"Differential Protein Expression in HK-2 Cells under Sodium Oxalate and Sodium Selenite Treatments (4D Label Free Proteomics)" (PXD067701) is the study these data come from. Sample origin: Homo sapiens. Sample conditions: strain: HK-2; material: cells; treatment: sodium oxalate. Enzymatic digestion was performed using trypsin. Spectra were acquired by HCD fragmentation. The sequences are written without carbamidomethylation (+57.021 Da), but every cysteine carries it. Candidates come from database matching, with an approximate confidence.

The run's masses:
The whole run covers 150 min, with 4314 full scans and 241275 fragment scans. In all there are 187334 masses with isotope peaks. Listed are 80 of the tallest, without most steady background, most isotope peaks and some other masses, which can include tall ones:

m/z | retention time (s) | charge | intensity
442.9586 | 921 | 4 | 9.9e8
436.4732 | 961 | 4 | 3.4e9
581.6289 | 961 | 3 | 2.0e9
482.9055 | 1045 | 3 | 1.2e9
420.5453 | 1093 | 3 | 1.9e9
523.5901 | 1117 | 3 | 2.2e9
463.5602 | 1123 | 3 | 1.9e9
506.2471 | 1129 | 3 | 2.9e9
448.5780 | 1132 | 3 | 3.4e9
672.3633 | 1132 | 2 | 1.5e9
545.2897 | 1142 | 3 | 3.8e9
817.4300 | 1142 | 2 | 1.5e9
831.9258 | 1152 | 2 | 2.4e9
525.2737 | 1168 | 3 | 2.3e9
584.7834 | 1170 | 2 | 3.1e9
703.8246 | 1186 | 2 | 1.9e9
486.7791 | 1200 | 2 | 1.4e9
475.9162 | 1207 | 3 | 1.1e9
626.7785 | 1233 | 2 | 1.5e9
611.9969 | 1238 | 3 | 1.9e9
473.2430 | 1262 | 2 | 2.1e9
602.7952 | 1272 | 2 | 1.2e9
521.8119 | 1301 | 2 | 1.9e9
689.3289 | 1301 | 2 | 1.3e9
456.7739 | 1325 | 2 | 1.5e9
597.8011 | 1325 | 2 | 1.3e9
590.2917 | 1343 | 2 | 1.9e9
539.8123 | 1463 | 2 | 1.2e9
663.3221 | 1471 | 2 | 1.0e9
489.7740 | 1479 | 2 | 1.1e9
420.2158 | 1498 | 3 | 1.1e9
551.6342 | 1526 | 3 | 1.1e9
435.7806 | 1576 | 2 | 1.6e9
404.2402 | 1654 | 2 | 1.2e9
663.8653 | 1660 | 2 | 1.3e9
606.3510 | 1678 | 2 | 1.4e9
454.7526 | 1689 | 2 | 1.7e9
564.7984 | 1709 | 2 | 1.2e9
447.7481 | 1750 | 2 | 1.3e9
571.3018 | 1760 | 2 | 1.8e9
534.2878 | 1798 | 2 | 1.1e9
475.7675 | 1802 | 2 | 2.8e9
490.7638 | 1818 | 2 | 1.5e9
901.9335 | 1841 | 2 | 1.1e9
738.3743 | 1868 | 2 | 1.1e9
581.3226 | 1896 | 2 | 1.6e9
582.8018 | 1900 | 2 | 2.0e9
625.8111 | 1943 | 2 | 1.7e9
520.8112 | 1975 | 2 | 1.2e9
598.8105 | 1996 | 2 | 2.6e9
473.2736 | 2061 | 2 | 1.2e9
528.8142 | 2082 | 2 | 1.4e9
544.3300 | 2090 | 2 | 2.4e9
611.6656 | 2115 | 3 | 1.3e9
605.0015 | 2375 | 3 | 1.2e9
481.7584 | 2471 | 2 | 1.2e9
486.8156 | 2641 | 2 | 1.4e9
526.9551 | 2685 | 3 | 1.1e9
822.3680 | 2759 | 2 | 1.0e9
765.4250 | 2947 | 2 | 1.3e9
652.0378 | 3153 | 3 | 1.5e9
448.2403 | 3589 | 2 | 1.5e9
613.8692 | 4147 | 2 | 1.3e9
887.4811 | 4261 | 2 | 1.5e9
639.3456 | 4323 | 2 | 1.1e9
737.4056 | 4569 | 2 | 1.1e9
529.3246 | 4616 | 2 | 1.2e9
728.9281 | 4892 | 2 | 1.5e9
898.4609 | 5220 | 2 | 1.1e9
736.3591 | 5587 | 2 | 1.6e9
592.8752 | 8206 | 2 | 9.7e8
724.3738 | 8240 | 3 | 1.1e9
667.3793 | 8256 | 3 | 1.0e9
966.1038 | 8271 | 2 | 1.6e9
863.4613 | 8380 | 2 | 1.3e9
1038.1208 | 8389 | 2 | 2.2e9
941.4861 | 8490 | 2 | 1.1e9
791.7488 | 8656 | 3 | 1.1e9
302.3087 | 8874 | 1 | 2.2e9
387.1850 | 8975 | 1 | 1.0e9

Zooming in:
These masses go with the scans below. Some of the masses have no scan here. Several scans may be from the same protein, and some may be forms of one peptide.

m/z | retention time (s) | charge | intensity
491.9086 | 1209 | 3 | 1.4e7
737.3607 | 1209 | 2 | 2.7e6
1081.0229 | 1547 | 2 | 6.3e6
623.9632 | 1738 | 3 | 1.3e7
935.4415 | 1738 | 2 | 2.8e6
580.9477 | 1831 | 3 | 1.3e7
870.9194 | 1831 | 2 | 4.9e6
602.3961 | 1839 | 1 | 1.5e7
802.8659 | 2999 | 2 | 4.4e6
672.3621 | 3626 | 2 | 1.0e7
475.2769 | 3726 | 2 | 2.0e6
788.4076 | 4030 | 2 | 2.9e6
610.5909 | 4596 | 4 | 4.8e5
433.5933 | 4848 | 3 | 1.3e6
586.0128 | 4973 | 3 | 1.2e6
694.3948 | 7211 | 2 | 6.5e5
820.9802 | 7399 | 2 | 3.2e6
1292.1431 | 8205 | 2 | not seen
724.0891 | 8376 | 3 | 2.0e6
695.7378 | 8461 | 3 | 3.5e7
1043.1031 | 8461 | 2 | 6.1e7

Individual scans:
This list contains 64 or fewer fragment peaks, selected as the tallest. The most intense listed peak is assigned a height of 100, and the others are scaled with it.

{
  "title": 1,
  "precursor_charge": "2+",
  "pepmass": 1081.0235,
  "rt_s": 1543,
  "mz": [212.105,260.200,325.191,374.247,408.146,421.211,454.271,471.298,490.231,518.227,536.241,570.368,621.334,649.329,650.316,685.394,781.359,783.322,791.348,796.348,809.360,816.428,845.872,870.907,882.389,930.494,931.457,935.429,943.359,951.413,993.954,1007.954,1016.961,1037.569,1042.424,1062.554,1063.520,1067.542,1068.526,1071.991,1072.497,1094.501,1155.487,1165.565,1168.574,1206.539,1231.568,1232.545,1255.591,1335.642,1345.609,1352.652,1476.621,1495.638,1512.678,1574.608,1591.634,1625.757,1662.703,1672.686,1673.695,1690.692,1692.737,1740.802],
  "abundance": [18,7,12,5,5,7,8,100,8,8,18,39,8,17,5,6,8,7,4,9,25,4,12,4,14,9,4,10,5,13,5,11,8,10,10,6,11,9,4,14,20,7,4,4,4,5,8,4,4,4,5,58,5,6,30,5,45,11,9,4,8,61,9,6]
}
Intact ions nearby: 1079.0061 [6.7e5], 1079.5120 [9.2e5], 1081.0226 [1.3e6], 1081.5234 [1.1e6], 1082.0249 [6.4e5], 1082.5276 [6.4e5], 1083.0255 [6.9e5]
Putative peptide: KYEDICPSTHNMDVPNIK (99%)
Source protein: Eukaryotic translation initiation factor 5A-1 (EIF5A, P63241) (or a close relative)
Peaks accounted for: int(PN) (212.11), y2+ (260.20), y3+ (374.25), b3+ (421.21), y4-NH3+ (454.27), y4+ (471.30), b4-H2O+ (518.23), b4+ (536.24), y5+ (570.37), b5+ (649.33), y6+ (685.39), a6+ (781.36), b6-H2O+ (791.35), b6+ (809.36), y7+ (816.43), b14++ (845.87), y15++ (870.91), y16++ (935.43), b16++ (951.41), b17++ (1007.95), y17++ (1016.96), y9+ (1067.54), p-H2O++ (1071.99), p-NH3++ (1072.50), b9+ (1094.50), y10+ (1168.57), y11+ (1255.59), y12-NH3+ (1335.64), b11+ (1345.61), y12+ (1352.65), b12+ (1476.62), y13-NH3+ (1495.64), y13+ (1512.68), b13-NH3+ (1574.61), b13+ (1591.63), y14+ (1625.76), b14-H2O+ (1672.69), b14-NH3+ (1673.70), b14+ (1690.69), y15+ (1740.80)

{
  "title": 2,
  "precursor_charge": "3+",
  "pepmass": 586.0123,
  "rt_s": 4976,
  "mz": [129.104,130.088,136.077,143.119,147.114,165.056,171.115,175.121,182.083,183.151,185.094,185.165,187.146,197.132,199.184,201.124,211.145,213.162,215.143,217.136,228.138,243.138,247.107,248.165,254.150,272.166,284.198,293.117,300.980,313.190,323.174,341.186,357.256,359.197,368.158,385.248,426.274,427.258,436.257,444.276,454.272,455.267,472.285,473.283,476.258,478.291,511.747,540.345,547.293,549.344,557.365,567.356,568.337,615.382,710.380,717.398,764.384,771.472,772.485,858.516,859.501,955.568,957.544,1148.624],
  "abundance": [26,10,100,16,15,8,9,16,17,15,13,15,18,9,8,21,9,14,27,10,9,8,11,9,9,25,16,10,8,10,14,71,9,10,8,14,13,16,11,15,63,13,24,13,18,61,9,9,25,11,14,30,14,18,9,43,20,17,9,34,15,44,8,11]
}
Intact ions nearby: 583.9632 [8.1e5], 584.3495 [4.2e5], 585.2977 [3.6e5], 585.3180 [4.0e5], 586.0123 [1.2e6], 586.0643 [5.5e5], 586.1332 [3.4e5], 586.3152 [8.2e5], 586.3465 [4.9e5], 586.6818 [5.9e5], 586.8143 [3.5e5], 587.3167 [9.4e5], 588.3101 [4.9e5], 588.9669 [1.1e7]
Putative peptide: LVAVITGGASGLGLATAER (75%)
Source protein: 3-hydroxyacyl-CoA dehydrogenase type-2 (HSD17B10, Q99714), if the peptide is right
Peaks accounted for: y1+ (175.12), a2+ (185.17), b2+ (213.16), b3+ (284.20), y7++ (359.20), y4+ (476.26), y5+ (547.29), y7+ (717.40)

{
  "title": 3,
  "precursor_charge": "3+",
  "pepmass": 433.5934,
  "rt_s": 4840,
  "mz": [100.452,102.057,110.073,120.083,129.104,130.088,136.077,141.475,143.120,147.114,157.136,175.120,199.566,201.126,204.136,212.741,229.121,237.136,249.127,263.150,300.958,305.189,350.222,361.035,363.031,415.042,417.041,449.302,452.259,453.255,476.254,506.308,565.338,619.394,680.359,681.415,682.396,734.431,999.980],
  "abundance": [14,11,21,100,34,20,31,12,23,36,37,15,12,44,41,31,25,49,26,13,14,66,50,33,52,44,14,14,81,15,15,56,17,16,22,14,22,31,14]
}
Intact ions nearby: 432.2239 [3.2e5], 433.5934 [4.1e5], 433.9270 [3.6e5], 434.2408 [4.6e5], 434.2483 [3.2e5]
Putative peptide: VHLVGIDIFTGK (99%)
Source protein: Eukaryotic translation initiation factor 5A-1 (EIF5A, P63241) (or a close relative)
Peaks accounted for: H immonium (110.07), F immonium (120.08), y1-H2O+ (129.10), y1-NH3+ (130.09), y1+ (147.11), y2+ (204.14), b2+ (237.14), y3+ (305.19), b3+ (350.22), y4+ (452.26), b5+ (506.31), y5+ (565.34), b6+ (619.39), y6+ (680.36), b7+ (734.43)

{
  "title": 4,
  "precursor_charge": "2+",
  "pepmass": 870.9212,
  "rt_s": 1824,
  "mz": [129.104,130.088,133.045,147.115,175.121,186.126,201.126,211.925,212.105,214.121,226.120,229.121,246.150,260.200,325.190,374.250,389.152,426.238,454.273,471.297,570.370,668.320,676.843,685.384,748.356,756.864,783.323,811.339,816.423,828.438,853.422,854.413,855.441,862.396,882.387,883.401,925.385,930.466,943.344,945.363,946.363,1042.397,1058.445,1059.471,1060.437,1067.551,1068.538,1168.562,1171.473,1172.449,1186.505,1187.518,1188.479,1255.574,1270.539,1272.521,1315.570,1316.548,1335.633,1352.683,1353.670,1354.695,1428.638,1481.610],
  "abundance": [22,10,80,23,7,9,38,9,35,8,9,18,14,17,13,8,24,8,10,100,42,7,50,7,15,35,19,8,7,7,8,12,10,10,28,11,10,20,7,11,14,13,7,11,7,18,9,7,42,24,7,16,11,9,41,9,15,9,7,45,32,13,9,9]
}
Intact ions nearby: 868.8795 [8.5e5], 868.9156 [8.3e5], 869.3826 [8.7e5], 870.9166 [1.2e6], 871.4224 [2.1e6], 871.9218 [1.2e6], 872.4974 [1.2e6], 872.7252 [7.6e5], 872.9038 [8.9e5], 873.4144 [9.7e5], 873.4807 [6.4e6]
Relative to scan 1, the neutral mass is about 420.20 Da lighter. Shared peaks include scan 1's y2+, y3+, y4+, y5+, y6+, y7+, y9+ and y10+. Shifted by that mass: that scan's b5+ to 229.12 (b2+ here), b6+ to 389.15 (b3+ here), b11+ to 925.39 (b8+ here).
Putative peptide: DICPSTHNMDVPNIK (99%)
Source protein: Eukaryotic translation initiation factor 5A-1 (EIF5A, P63241) (or a close relative)
Peaks accounted for: y1-H2O+ (129.10), y1-NH3+ (130.09), C(cam) immonium (133.05), y1+ (147.12), a2+ (201.13), int(PN) (212.11), b2+ (229.12), y2+ (260.20), int(PNI) (325.19), y3+ (374.25), b3+ (389.15), y4-NH3+ (454.27), y4+ (471.30), y5+ (570.37), y12-NH3++ (668.32), y12++ (676.84), y6+ (685.38), y13-NH3++ (748.36), y13++ (756.86), b7+ (811.34), y7+ (816.42), p-NH3++ (862.40), b8+ (925.39), y8+ (930.47), y9+ (1067.55), y10+ (1168.56), b10+ (1171.47), b11+ (1270.54), y12-NH3+ (1335.63), y12+ (1352.68), b13+ (1481.61)

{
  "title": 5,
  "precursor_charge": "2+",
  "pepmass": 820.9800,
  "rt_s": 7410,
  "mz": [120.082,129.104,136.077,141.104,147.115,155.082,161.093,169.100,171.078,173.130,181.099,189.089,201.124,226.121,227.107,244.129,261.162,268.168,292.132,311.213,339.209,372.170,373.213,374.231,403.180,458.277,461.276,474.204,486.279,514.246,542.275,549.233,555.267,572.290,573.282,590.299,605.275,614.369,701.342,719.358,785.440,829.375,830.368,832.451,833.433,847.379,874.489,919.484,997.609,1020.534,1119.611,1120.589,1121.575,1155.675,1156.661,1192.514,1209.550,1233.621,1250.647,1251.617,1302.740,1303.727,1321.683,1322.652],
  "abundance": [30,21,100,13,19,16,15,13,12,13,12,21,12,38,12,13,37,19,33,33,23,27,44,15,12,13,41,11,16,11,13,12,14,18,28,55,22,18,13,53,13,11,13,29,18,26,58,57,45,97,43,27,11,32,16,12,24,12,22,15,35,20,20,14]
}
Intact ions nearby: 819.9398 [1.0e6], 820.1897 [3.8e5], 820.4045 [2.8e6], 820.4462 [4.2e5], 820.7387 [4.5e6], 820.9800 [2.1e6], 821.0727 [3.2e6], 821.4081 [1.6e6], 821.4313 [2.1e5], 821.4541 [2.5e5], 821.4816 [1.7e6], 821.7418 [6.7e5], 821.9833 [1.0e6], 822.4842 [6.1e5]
Putative peptide: APGLFGTPLLTSLPEK (99%)
Source protein: 3-hydroxyacyl-CoA dehydrogenase type-2 (HSD17B10, Q99714)
Peaks accounted for: F immonium (120.08), y1-H2O+ (129.10), a2+ (141.10), y1+ (147.12), b2+ (169.10), b3+ (226.12), a4+ (311.21), b4+ (339.21), y3+ (373.21), b5+ (486.28), y9+ (997.61), y11+ (1155.68), y12+ (1302.74)

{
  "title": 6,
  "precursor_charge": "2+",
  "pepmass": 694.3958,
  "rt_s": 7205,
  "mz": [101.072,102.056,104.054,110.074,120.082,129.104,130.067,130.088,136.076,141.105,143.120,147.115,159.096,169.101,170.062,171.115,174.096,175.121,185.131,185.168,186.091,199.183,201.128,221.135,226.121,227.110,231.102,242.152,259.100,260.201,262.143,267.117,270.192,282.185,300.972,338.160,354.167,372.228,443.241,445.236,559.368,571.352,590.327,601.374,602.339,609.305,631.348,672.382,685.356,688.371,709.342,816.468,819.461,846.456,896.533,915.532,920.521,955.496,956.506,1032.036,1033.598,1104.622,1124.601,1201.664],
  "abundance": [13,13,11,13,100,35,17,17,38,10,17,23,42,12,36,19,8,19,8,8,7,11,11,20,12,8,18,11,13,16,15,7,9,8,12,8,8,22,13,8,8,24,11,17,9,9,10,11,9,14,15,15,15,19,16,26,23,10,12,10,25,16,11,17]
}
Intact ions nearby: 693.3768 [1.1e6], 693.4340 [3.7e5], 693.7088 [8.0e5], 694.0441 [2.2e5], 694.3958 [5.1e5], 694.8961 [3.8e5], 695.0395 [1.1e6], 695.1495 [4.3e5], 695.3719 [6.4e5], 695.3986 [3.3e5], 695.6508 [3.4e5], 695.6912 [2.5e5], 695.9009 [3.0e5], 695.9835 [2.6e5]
Putative peptide: WPALTFTPLVDK (99%)
Source protein: Lysine-specific demethylase 3B (KDM3B, Q7LBC6)
Peaks accounted for: F immonium (120.08), y1-H2O+ (129.10), y1-NH3+ (130.09), y1+ (147.12), y2+ (262.14), int(PAL) (282.19), y5+ (571.35), int(PALTFT) (631.35), y6+ (672.38), y7+ (819.46), y8+ (920.52), y9+ (1033.60), y10+ (1104.62), y11+ (1201.66)

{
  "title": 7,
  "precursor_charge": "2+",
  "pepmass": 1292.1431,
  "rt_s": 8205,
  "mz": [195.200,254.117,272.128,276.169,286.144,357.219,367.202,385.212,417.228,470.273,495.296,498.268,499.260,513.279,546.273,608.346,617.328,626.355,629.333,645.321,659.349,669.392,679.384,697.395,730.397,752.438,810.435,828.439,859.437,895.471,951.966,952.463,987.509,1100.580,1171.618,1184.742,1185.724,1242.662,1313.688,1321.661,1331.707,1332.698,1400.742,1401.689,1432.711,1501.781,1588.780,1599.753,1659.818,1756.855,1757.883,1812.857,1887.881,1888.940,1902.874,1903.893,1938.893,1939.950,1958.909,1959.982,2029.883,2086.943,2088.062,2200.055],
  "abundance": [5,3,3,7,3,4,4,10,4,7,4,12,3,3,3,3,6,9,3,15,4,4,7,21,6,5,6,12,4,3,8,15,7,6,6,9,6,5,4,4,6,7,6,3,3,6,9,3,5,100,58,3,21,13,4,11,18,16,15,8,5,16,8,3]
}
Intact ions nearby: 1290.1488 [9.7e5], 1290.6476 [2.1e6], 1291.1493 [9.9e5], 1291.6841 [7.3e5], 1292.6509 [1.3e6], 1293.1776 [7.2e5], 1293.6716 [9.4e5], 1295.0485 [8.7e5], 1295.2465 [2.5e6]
Putative peptide: AAFAHFPELYDFALSNVAEVDTR (60%)
Source protein: RNA helicase aquarius (AQR, O60306), if the peptide is right
Peaks accounted for: y2+ (276.17), b6+ (645.32), y12+ (1321.66), y14+ (1599.75)

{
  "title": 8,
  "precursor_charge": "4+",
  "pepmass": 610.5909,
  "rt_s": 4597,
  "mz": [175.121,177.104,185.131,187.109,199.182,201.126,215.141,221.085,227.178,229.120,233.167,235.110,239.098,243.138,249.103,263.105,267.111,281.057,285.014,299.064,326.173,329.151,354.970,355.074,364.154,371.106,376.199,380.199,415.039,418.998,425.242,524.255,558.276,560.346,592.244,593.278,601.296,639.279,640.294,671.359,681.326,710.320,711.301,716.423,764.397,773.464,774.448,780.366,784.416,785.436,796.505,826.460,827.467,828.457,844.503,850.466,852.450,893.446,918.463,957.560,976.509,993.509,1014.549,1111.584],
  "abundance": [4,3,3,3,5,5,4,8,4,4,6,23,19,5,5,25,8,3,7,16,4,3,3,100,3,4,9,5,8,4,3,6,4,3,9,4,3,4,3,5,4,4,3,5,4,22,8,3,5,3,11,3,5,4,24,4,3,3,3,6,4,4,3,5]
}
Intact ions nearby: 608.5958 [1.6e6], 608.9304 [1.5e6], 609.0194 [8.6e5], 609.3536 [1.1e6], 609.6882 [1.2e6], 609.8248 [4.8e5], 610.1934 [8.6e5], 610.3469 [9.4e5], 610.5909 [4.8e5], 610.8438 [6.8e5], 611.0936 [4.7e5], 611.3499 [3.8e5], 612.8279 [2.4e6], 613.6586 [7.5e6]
Putative peptide: VELHVHLDGSIKPETILYYGR (90%)
Source protein: Adenosine deaminase (ADA, P00813)
Peaks accounted for: y1+ (175.12), a2+ (201.13), b2+ (229.12), y4+ (558.28), y5+ (671.36), b15++ (828.46), b18-NH3++ (1014.55), y9+ (1111.58)

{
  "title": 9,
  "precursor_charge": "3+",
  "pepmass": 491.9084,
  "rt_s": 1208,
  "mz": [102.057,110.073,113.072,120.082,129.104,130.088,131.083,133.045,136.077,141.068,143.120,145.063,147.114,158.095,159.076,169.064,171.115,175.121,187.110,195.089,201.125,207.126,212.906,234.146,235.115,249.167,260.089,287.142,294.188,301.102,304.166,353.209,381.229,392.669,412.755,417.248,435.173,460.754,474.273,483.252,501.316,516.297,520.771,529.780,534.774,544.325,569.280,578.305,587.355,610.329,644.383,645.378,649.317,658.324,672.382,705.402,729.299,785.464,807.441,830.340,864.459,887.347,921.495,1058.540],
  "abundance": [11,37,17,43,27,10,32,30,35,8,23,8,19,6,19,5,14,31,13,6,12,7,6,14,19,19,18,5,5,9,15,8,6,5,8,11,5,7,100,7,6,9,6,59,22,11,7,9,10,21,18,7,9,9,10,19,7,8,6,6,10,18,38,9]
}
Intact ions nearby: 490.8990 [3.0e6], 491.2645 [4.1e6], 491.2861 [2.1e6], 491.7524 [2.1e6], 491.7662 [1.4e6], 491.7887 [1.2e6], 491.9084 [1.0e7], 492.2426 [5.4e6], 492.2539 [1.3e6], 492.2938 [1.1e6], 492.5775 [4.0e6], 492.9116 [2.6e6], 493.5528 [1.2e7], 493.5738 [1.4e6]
Putative peptide: GTCPHGGYGLGLER (99%)
Source protein: Asparagine--tRNA ligase, cytoplasmic (NARS1, O43776)
Peaks accounted for: E immonium (102.06), H immonium (110.07), a2+ (131.08), C(cam) immonium (133.05), Y immonium (136.08), b2-H2O+ (141.07), int(GL-CO) (143.12), y1-NH3+ (158.10), b2+ (159.08), int(GL) (171.12), y1+ (175.12), int(HG) (195.09), y2-NH3+ (287.14), y5++ (294.19), b3-H2O+ (301.10), y2+ (304.17), y3+ (417.25), b9-H2O++ (435.17), y4+ (474.27), y10-H2O++ (520.77), y10++ (529.78), y11++ (578.31), y5+ (587.36), y6+ (644.38), y12-H2O++ (649.32), y12++ (658.32), y7+ (807.44), b8+ (830.34), y8+ (864.46), b9+ (887.35), y9+ (921.50), y10+ (1058.54)

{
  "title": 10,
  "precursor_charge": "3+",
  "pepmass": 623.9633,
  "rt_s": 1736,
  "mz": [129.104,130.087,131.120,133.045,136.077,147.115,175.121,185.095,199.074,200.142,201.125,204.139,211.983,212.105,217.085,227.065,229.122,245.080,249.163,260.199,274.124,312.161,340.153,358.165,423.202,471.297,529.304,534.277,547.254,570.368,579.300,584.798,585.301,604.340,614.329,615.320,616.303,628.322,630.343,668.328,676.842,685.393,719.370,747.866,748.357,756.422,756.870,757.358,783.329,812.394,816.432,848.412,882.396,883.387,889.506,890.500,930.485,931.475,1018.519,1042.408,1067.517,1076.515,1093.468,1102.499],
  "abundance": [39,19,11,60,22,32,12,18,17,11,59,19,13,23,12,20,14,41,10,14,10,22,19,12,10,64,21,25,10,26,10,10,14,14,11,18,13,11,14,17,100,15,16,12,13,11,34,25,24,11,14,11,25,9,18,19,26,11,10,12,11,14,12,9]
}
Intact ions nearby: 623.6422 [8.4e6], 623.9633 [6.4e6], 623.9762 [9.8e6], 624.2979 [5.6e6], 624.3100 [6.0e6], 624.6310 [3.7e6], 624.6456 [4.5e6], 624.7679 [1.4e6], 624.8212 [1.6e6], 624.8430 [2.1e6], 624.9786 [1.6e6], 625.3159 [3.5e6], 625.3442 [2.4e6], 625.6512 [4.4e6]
Relative to scan 4, this peptide measures about 129.04 Da heavier. Recurring here: scan 4's y2+, y4+, y5+, y6+, y7+, y8+, y12++ and y13++. Shifted by that mass: scan 4's b2+ to 358.17 (b3+ here).
Putative peptide: EDICPSTHNMDVPNIK (99%)
Source protein: Eukaryotic translation initiation factor 5A-1 (EIF5A, P63241) (or a close relative)
Peaks accounted for: y1-H2O+ (129.10), y1-NH3+ (130.09), C(cam) immonium (133.05), y1+ (147.12), a2+ (217.09), b2-H2O+ (227.07), b2+ (245.08), y2+ (260.20), int(DVP) (312.16), b3-H2O+ (340.15), b3+ (358.17), int(PSTH) (423.20), y4+ (471.30), y9++ (534.28), y5+ (570.37), y10++ (584.80), y10++ iso1 (585.30), y11++ (628.32), y12-NH3++ (668.33), y12++ (676.84), y6+ (685.39), y13-NH3++ (748.36), y13++ (756.87), y7+ (816.43), y8+ (930.49)

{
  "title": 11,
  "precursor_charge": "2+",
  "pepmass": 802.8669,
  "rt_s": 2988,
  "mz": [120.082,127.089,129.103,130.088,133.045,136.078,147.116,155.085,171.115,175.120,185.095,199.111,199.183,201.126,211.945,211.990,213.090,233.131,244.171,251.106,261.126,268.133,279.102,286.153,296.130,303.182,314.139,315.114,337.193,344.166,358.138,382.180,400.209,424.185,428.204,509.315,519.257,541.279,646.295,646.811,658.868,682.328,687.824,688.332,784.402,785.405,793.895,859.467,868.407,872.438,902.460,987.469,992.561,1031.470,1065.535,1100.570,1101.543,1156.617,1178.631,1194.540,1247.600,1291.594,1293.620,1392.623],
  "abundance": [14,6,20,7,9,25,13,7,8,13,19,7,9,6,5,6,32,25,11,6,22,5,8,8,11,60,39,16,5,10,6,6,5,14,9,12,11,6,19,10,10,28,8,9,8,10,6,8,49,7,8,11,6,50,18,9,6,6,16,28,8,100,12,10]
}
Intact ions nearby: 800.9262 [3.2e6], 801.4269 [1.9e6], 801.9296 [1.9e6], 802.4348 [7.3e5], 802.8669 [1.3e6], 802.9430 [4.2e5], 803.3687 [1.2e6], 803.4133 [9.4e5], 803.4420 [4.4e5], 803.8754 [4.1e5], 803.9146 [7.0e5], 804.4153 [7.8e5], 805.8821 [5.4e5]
Putative peptide: DPTPYYWYTDQR (99%)
Source protein: Asparagine--tRNA ligase, cytoplasmic (NARS1, O43776)
Peaks accounted for: Y immonium (136.08), int(PT-CO) (171.12), y1+ (175.12), a2+ (185.10), int(PT) (199.11), b2+ (213.09), int(PY-CO) (233.13), int(PY) (261.13), y2-NH3+ (286.15), b3-H2O+ (296.13), y2+ (303.18), b3+ (314.14), y4+ (519.26), y9++ (646.30), y5+ (682.33), y10-H2O++ (687.82), y10-H2O++ iso1 (688.33), y6+ (868.41), y7+ (1031.47), y8+ (1194.54), y9+ (1291.59), y10+ (1392.62)

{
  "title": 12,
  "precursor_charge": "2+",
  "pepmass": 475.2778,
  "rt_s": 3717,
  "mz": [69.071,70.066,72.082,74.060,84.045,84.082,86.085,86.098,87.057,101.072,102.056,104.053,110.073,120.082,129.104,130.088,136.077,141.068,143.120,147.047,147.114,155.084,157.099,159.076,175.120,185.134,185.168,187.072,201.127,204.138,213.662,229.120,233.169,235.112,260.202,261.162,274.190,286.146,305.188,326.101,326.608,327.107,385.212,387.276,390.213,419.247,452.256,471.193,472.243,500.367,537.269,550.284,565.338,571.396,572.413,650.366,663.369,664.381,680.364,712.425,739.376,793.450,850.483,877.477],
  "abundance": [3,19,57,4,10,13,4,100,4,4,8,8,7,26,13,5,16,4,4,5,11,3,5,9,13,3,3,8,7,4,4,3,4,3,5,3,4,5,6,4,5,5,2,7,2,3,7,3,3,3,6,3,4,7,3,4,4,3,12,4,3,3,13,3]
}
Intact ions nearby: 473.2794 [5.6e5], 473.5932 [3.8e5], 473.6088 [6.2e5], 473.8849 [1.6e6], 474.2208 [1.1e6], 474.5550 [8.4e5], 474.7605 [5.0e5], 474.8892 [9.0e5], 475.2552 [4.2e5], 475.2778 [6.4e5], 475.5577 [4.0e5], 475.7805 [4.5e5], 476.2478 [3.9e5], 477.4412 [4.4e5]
Against scan 3, this peptide measures about 349.22 Da lighter. Recurring here: scan 3's y1+, y2+, y3+, y4+, y5+ and y6+. Moved by the same mass: that scan's b7+ to 385.21 (b4+ here).
Putative peptide: VGIDIFTGK (99%)
Source protein: Eukaryotic translation initiation factor 5A-1 (EIF5A, P63241) (or a close relative)
Peaks accounted for: V immonium (72.08), T immonium (74.06), K-NH3 immonium (84.08), L/I immonium (86.10), F immonium (120.08), a2+ (129.10), y1-NH3+ (130.09), int(TG-H2O) (141.07), y1+ (147.11), b2+ (157.10), int(TG) (159.08), int(ID-CO) (201.13), y2+ (204.14), int(ID) (229.12), int(IF-CO) (233.17), int(IF) (261.16), int(GID) (286.15), y3+ (305.19), b4+ (385.21), y4+ (452.26), y5+ (565.34), y6+ (680.36), y7+ (793.45), y8+ (850.48)

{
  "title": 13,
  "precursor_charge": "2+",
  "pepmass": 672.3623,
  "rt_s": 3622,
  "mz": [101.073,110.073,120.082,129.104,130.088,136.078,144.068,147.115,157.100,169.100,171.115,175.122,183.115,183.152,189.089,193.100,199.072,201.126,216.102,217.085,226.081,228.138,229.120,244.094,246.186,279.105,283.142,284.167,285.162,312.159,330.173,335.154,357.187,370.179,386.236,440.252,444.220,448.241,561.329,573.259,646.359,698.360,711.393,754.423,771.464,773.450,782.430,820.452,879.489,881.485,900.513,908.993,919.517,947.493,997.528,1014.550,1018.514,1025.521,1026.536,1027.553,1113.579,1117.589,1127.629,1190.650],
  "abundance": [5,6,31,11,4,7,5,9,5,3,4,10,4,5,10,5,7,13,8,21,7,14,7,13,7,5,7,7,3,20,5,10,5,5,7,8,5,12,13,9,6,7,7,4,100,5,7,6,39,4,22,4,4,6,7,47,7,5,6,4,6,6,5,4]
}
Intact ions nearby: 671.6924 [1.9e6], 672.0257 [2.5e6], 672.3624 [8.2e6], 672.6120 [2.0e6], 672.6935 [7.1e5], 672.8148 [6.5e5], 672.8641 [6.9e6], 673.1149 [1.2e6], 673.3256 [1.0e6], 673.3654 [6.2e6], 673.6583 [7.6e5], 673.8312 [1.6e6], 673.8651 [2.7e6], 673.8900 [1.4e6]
Putative peptide: DTINEPILLCR (99%)
Source protein: Asparagine--tRNA ligase, cytoplasmic (NARS1, O43776)
Peaks accounted for: y1+ (175.12), a2+ (189.09), b2-H2O+ (199.07), int(NE-CO) (216.10), b2+ (217.09), int(IN) (228.14), int(NE) (244.09), b3-H2O+ (312.16), b3+ (330.17), y2+ (335.15), y6++ (386.24), b4+ (444.22), y3+ (448.24), y4+ (561.33), b5+ (573.26), y6+ (771.46), y7+ (900.51), y8-NH3+ (997.53), y8+ (1014.55), y9+ (1127.63)

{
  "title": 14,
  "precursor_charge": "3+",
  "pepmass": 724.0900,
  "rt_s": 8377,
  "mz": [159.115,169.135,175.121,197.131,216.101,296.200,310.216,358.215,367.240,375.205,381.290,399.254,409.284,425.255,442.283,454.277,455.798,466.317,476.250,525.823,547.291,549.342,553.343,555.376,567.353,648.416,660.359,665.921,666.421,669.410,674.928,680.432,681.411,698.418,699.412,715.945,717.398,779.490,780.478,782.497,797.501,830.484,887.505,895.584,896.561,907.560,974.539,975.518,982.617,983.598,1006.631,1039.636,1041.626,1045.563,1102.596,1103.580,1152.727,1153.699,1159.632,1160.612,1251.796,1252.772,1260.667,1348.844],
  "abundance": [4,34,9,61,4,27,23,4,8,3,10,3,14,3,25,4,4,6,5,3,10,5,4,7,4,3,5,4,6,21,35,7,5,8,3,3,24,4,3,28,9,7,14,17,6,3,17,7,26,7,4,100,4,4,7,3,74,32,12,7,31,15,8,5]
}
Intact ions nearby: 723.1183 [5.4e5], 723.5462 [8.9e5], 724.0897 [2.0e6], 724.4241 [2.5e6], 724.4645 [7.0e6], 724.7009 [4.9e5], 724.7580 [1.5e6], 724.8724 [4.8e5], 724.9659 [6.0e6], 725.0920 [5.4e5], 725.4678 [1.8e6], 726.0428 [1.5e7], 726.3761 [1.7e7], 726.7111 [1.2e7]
Putative peptide: (+43.01)-SVKGLVAVITGGASGLGLATAER (50%) or SVK(+43.01)GLVAVITGGASGLGLATAER (35%)
Source protein: 3-hydroxyacyl-CoA dehydrogenase type-2 (HSD17B10, Q99714)
Peaks accounted for, assuming the first: y1+ (175.12), b3+ (358.22), y3+ (375.21), b8++ (399.25), b9++ (455.80), y4+ (476.25), b11-H2O++ (525.82), y5+ (547.29), b7-NH3+ (681.41), b7+ (698.42), y7+ (717.40), b8-H2O+ (779.49), b8-NH3+ (780.48), b8+ (797.50), y8+ (830.48), y9+ (887.51), y10+ (974.54), y11+ (1045.56), y12+ (1102.60), y13+ (1159.63), y14+ (1260.67)

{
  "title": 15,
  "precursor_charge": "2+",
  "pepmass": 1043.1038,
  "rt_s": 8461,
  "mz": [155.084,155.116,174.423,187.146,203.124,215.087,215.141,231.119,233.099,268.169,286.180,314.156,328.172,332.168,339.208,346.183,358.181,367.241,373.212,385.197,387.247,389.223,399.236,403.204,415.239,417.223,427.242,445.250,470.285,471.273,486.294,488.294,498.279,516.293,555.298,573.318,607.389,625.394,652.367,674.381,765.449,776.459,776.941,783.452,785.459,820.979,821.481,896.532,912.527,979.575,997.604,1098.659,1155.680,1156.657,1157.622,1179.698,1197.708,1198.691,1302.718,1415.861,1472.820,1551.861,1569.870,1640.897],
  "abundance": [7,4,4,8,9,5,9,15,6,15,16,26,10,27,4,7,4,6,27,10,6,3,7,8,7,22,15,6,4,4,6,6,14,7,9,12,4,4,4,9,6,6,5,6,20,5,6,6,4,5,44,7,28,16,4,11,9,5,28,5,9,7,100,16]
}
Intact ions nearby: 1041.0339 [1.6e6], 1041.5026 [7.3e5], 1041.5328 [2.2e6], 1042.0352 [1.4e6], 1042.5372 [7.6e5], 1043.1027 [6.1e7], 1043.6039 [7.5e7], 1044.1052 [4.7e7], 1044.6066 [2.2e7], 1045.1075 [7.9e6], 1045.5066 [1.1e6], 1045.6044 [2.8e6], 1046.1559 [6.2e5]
Against scan 5, this peptide measures about 444.25 Da heavier. Recurring here: scan 5's y3+, y9+, y11+ and y12+. Shifted by that mass: that scan's b4+ to 783.45 (b8+ here).
Putative peptide: VMTIAPGLFGTPLLTSLPEK (99%)
Source protein: 3-hydroxyacyl-CoA dehydrogenase type-2 (HSD17B10, Q99714)
Peaks accounted for: int(PG) (155.08), int(TI-CO) (187.15), a2+ (203.12), int(MT-H2O) (215.09), int(TI) (215.14), b2+ (231.12), int(MT) (233.10), int(PGL) (268.17), int(TIA) (286.18), b3-H2O+ (314.16), int(MTI-H2O) (328.17), b3+ (332.17), int(IAPG) (339.21), int(MTI) (346.18), y3+ (373.21), int(FGTP) (403.20), int(PGLF) (415.24), int(MTIA) (417.22), b4-H2O+ (427.24), b4+ (445.25), y4+ (486.29), a5+ (488.29), b5-H2O+ (498.28), b5+ (516.29), y5+ (573.32), b7-H2O+ (652.37), y6+ (674.38), b8-H2O+ (765.45), y15-H2O++ (776.46), y15-NH3++ (776.94), b8+ (783.45), y15++ (785.46), y16++ (820.98), y16++ iso1 (821.48), b9-H2O+ (912.53), y9-H2O+ (979.58), y9+ (997.60), y10+ (1098.66), y11+ (1155.68), y12+ (1302.72), y14+ (1472.82), y15-H2O+ (1551.86), y15+ (1569.87)

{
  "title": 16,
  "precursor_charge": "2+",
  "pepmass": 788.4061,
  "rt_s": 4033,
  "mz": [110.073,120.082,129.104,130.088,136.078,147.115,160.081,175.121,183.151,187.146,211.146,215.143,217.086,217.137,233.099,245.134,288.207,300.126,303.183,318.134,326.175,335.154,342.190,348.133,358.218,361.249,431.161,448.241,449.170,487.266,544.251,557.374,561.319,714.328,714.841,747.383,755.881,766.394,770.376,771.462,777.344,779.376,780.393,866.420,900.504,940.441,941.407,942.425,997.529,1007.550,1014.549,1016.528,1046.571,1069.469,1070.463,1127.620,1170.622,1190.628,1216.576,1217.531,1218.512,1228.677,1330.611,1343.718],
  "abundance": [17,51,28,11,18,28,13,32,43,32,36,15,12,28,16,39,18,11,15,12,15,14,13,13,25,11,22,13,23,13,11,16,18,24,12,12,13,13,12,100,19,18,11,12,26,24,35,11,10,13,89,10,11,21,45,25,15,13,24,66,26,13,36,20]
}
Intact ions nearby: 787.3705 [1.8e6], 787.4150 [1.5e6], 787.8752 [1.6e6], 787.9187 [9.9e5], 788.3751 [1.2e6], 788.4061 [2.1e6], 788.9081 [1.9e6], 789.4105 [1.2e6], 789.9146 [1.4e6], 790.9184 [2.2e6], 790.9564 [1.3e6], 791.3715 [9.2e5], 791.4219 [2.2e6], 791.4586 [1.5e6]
Against scan 13, this peptide measures about 232.09 Da heavier. Recurring here: scan 13's y1+, y2+, y3+, y4+, y6+, y7+, y8+ and y9+. Shifted by that mass: scan 13's b2+ to 449.17 (b4+ here).
Putative peptide: MTDTINEPILLCR (99%)
Source protein: Asparagine--tRNA ligase, cytoplasmic (NARS1, O43776)
Peaks accounted for: y1+ (175.12), b2+ (233.10), int(TDT) (318.13), y2+ (335.15), b4-H2O+ (431.16), y3+ (448.24), b4+ (449.17), b5-H2O+ (544.25), y4+ (561.32), y6+ (771.46), y7+ (900.50), y8-NH3+ (997.53), y8+ (1014.55), y9+ (1127.62), y10+ (1228.68), y11+ (1343.72)

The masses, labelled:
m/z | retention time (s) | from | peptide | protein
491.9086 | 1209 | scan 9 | GTCPHGGYGLGLER | NARS1
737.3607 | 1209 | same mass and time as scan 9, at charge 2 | GTCPHGGYGLGLER | NARS1
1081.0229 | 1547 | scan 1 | KYEDICPSTHNMDVPNIK | EIF5A (or a close relative)
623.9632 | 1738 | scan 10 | EDICPSTHNMDVPNIK | EIF5A (or a close relative)
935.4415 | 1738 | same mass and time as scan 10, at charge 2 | EDICPSTHNMDVPNIK | EIF5A (or a close relative)
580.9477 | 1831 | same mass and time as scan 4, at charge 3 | DICPSTHNMDVPNIK | EIF5A (or a close relative)
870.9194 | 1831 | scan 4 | DICPSTHNMDVPNIK | EIF5A (or a close relative)
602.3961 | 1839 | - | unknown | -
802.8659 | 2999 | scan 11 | DPTPYYWYTDQR | NARS1
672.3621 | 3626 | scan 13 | DTINEPILLCR | NARS1
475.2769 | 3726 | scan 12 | VGIDIFTGK | EIF5A (or a close relative)
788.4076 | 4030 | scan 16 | MTDTINEPILLCR | NARS1
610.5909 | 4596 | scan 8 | VELHVHLDGSIKPETILYYGR | ADA
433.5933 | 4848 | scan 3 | VHLVGIDIFTGK | EIF5A (or a close relative)
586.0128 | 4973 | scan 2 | LVAVITGGASGLGLATAER (uncertain) | HSD17B10, if the peptide is right
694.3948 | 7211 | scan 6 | WPALTFTPLVDK | KDM3B
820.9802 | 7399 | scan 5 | APGLFGTPLLTSLPEK | HSD17B10
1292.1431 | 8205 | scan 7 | AAFAHFPELYDFALSNVAEVDTR (uncertain) | AQR, if the peptide is right
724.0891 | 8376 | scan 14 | (+43.01)-SVKGLVAVITGGASGLGLATAER (site uncertain) | HSD17B10
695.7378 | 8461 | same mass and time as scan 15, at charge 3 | VMTIAPGLFGTPLLTSLPEK | HSD17B10
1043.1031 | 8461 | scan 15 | VMTIAPGLFGTPLLTSLPEK | HSD17B10

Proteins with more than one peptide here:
- Scans 1, 3, 4, 10 and 12: 5 peptides of Eukaryotic translation initiation factor 5A-1 (EIF5A, P63241). These scans cover residues 56-85 of its 154 residues. Each could also come from a close relative.
- Scans 5, 14 and 15: 3 peptides of 3-hydroxyacyl-CoA dehydrogenase type-2 (HSD17B10, Q99714). These scans cover residues 7-29 and 193-212 of its 261 residues. Scan 2 may belong here too.
- Scans 9, 11, 13 and 16: 4 peptides of Asparagine--tRNA ligase, cytoplasmic (NARS1, O43776). These scans cover residues 427-439, 495-506 and 509-522 of its 548 residues.